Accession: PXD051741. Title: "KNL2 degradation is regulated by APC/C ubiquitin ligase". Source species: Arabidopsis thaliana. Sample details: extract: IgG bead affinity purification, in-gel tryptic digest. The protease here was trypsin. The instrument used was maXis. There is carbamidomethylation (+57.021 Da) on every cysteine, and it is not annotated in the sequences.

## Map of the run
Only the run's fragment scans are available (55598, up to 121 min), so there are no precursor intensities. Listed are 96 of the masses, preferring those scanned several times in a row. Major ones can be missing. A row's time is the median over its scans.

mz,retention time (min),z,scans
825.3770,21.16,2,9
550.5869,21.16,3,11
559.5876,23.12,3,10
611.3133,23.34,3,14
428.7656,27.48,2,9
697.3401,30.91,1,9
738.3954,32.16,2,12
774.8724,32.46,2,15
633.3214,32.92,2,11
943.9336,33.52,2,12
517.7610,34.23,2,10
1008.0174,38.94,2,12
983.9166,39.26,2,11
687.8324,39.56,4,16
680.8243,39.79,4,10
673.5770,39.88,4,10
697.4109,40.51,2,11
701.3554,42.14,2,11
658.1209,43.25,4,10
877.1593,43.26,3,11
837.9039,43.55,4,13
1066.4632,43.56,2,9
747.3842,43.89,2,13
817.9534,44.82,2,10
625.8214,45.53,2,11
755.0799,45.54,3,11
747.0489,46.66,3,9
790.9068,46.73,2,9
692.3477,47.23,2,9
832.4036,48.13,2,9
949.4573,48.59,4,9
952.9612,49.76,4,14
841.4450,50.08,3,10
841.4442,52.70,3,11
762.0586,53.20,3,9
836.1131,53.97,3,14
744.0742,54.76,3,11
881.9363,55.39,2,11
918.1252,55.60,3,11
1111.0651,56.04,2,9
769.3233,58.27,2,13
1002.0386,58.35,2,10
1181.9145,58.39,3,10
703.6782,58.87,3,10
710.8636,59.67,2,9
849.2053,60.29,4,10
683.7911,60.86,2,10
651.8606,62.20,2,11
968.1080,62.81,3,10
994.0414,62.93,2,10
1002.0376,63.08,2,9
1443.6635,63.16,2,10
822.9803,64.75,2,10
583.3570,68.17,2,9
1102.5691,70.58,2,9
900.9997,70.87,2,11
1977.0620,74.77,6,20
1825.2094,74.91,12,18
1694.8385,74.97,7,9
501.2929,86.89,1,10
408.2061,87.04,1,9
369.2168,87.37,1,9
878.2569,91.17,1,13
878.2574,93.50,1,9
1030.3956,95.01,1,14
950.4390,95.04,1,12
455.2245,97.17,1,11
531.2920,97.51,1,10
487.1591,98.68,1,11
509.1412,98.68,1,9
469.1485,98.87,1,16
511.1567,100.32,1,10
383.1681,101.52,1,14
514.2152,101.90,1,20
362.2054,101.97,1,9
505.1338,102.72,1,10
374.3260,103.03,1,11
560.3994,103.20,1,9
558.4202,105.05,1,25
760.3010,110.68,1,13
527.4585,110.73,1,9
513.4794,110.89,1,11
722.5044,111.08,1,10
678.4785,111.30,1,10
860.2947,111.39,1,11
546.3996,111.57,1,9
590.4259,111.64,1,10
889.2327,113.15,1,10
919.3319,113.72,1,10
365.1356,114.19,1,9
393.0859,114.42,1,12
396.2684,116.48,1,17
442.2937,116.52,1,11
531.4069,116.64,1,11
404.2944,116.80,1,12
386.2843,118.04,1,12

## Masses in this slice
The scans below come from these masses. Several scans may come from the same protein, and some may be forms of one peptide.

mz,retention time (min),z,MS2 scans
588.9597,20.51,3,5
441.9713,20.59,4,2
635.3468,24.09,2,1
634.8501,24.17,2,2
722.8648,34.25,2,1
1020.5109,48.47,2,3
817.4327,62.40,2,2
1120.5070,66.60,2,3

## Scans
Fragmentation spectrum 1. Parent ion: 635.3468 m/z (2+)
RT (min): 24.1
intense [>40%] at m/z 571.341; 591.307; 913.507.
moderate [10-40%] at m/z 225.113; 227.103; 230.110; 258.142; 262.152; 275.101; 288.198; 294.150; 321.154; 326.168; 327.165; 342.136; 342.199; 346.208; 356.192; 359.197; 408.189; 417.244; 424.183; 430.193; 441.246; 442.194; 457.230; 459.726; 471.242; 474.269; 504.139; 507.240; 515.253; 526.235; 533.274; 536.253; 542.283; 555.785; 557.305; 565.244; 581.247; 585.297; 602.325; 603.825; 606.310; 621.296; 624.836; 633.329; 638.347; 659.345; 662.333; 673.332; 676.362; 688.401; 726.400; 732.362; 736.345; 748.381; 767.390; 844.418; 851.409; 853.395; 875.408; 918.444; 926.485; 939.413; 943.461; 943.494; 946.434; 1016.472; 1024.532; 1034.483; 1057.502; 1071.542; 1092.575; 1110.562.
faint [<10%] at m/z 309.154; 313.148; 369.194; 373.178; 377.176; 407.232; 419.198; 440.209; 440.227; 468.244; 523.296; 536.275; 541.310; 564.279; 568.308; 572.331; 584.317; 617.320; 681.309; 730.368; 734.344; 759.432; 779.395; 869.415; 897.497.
Best candidate: NLQPGATLQAQK selected as M+1
Probability correct: 60%
Next best: other - 40%
Source protein: Retrovirus-related Pol polyprotein from transposon TNT 1-94-like beta-barrel domain-containing protein (Q9LJC9), if the peptide is right
Peak assignments:
346.208 → y3
474.269 → y4
688.401 → y6
759.432 → y7
913.507 → y9
356.192 → b3
258.142 → y2-NH3
1024.532 → y10-NH3
564.279 → b6-NH3

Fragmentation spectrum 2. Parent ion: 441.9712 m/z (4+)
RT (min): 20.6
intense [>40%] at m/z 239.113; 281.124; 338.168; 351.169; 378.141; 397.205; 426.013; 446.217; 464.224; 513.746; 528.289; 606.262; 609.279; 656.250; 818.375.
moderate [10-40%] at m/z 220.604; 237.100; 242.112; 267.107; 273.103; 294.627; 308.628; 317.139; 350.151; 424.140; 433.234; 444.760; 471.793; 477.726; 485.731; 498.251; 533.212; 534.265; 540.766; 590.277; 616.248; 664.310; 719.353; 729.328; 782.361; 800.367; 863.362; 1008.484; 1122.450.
Best candidate: HEEHTIAHAIQTSYK
Probability correct: 90%
Next best: none close
Source protein: S5 DRBM domain-containing protein (At1g64880, A0A178WD24)
Peak assignments:
397.205 → y3
498.251 → y4
267.107 → b2
533.212 → b4
818.375 → b7
513.746 → b9(2+)
609.279 → y5-NH3
378.141 → b3-H2O
616.248 → b5-H2O
308.628 → b5-H2O(2+)
729.328 → b6-H2O
800.367 → b7-H2O
719.353 → b13-H2O(2+)
239.113 → a2

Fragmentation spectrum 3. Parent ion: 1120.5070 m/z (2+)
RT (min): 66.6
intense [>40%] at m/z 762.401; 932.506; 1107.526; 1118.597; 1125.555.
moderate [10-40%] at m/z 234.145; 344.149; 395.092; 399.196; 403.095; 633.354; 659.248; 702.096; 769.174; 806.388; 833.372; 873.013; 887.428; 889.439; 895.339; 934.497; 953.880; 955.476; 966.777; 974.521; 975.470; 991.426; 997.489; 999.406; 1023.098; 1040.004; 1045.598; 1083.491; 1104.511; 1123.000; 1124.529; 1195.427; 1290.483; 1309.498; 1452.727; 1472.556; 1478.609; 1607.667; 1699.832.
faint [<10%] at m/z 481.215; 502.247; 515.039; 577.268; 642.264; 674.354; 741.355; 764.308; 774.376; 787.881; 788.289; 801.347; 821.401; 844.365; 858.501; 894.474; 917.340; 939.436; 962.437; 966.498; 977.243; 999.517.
Best candidate: DIDAEDEEDYLGIEPFIEK
Probability correct: 90%
Next best: none close
Source protein: S5 DRBM domain-containing protein (At1g64880, A0A178WD24)
Peak assignments:
633.354 → y5
762.401 → y6
932.506 → y8
1045.598 → y9
1452.727 → y12
344.149 → b3
659.248 → b6
788.289 → b7
917.340 → b8
1195.427 → b10
1478.609 → b13
1607.667 → b14
1290.483 → b11-H2O

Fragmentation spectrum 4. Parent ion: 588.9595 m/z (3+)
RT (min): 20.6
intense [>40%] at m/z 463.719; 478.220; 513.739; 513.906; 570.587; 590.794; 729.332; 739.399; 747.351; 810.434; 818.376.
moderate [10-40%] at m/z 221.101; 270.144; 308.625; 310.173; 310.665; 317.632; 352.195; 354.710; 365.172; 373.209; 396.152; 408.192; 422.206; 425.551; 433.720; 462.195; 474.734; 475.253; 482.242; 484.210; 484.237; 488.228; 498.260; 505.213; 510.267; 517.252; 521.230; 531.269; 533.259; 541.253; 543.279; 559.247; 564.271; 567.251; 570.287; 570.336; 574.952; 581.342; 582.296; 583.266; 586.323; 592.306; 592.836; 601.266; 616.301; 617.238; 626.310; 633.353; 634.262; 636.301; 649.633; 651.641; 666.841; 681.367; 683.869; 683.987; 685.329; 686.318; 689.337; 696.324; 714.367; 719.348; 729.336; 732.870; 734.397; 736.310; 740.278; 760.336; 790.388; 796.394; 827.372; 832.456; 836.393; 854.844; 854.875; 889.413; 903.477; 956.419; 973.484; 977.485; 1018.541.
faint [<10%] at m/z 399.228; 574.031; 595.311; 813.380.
Same neutral mass as scan 2, in a different charge state and at about the same time. The peaks in common include scan 2's b7, b9(2+) and y4.
Best candidate: HEEHTIAHAIQTSYK
Probability correct: 99%
Next best: none close
Source protein: S5 DRBM domain-containing protein (At1g64880, A0A178WD24)
Peak assignments:
310.173 → y2
498.260 → y4
626.310 → y5
739.399 → y6
810.434 → y7
1018.541 → y9
396.152 → b3
634.262 → b5
317.632 → b5(2+)
747.351 → b6
818.376 → b7
478.220 → b8(2+)
513.739 → b9(2+)
570.287 → b10(2+)
308.625 → b5-H2O(2+)
729.332 → b6-H2O
365.172 → b6-H2O(2+)
719.348 → b13-H2O(2+)
790.388 → a7
352.195 → int(HTI)

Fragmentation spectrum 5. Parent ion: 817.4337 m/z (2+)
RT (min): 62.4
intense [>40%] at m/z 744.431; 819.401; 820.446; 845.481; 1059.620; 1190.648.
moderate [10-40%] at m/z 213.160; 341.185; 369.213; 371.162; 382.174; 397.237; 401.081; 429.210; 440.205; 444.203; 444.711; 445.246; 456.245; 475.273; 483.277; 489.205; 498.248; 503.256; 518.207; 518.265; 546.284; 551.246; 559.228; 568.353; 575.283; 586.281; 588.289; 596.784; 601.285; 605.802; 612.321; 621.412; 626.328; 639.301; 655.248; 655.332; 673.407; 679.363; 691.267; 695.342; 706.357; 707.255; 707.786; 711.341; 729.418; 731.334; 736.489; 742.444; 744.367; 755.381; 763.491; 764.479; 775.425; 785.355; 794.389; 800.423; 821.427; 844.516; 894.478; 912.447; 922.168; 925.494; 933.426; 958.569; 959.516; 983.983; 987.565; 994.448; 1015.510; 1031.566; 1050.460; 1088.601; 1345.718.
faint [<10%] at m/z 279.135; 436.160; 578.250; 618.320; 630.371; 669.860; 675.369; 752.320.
Best candidate: SAGDIMTLTAAAATALR
Probability correct: 90%
Next best: none close
Source protein: At5g43870 (FL1, Q9LKC2)
Peak assignments:
673.407 → y7
744.431 → y8
845.481 → y9
958.569 → y10
1059.620 → y11
1190.648 → y12
444.203 → b5

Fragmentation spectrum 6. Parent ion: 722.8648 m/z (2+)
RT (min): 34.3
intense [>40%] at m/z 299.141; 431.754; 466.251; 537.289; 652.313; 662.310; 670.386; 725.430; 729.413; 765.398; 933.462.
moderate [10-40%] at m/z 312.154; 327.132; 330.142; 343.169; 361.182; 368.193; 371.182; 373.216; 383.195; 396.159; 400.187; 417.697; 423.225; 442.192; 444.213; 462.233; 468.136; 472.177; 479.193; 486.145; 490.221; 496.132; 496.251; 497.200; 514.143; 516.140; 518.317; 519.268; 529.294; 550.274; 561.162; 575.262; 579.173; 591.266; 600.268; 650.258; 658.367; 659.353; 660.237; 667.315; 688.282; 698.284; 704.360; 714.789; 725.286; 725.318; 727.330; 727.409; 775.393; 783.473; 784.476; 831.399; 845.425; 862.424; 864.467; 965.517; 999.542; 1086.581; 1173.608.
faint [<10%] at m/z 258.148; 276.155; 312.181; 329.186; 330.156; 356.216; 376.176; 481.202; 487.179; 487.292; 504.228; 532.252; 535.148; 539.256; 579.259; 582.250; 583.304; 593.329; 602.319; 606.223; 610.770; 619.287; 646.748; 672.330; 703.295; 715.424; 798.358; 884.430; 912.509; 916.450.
Best candidate: AEASSSEIPSIPTR
Probability correct: 90%
Next best: none close
Source protein: Protein HEAT STRESS TOLERANT DWD 1 (HTD1, Q9ZUN8)
Peak assignments:
373.216 → y3
670.386 → y6
783.473 → y7
912.509 → y8
999.542 → y9
1086.581 → y10
1173.608 → y11

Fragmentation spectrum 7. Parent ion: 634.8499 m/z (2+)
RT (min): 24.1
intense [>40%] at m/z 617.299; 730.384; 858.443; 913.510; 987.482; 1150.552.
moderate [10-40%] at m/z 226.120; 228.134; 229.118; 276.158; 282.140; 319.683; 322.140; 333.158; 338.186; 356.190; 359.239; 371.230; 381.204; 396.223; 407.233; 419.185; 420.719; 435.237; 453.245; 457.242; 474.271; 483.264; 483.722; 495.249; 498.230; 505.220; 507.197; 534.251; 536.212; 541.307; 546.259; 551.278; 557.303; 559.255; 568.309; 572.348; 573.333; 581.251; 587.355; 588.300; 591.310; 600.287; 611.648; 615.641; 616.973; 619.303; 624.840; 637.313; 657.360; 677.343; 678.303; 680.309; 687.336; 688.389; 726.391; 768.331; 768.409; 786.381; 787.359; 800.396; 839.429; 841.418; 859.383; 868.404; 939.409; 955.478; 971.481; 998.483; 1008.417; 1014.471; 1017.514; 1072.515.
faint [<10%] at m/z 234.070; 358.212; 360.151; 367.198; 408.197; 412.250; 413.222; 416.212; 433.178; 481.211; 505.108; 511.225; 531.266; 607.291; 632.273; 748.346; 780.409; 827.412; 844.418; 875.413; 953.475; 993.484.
Best candidate: NLQPGATLQAQK
Probability correct: 90%
Next best: none close
Source protein: Retrovirus-related Pol polyprotein from transposon TNT 1-94-like beta-barrel domain-containing protein (Q9LJC9)
Peak assignments:
474.271 → y4
587.355 → y5
688.389 → y6
913.510 → y9
228.134 → b2
356.190 → b3
453.245 → b4
457.242 → y4-NH3
338.186 → b3-H2O
435.237 → b4-H2O

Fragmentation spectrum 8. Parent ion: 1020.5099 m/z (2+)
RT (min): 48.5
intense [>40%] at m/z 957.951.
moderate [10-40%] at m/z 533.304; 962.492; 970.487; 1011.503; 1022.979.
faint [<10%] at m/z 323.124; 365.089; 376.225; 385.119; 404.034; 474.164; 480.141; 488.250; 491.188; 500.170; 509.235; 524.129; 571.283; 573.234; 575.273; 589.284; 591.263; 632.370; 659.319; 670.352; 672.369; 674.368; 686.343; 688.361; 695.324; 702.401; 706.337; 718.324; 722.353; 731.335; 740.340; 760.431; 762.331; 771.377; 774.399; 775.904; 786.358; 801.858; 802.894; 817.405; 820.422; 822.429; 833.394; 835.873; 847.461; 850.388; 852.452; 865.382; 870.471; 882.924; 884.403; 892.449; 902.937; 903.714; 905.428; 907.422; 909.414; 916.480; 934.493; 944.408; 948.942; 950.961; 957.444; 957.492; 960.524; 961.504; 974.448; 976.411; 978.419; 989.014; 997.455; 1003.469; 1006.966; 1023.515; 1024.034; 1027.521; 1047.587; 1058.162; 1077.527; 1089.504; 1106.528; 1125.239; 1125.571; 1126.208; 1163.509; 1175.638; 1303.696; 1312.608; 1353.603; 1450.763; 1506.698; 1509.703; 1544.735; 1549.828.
Best candidate: QGM[Oxidation]SAVFQQLSSGAVTSGLR
Probability correct: 99%
Next best: none close
Source protein: Cyclase-associated protein 1 (CAP1, O65902)
Peak assignments:
533.304 → y5
632.370 → y6
760.431 → y8
847.461 → y9
934.493 → y10
1047.587 → y11
1175.638 → y12
1303.696 → y13
1450.763 → y14
1549.828 → y15
491.188 → b5
865.382 → b8
1106.528 → b10
916.480 → y10-H2O
474.164 → b5-NH3
573.234 → b6-NH3
976.411 → b9-NH3
1089.504 → b10-NH3
1011.503 → parent-H2O(2+)

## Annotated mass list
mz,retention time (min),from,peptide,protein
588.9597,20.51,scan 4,HEEHTIAHAIQTSYK,S5 DRBM domain-containing protein (A0A178WD24)
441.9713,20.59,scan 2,HEEHTIAHAIQTSYK,S5 DRBM domain-containing protein (A0A178WD24)
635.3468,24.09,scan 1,NLQPGATLQAQK selected as M+1 (uncertain),"Retrovirus-related Pol polyprotein from transposon TNT 1-94-like beta-barrel domain-containing protein (Q9LJC9), if the peptide is right"
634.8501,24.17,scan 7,NLQPGATLQAQK,Retrovirus-related Pol polyprotein from transposon TNT 1-94-like beta-barrel domain-containing protein (Q9LJC9)
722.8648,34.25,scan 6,AEASSSEIPSIPTR,HTD1
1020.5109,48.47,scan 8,QGM[Oxidation]SAVFQQLSSGAVTSGLR,CAP1
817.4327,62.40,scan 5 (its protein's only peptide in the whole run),SAGDIMTLTAAAATALR,FL1 (rests on one peptide)
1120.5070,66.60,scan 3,DIDAEDEEDYLGIEPFIEK,S5 DRBM domain-containing protein (A0A178WD24)

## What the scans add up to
- Scans 2, 3 and 4: 2 peptides of S5 DRBM domain-containing protein (At1g64880, A0A178WD24). These scans cover residues 107-125 and 424-438 of its 515 residues.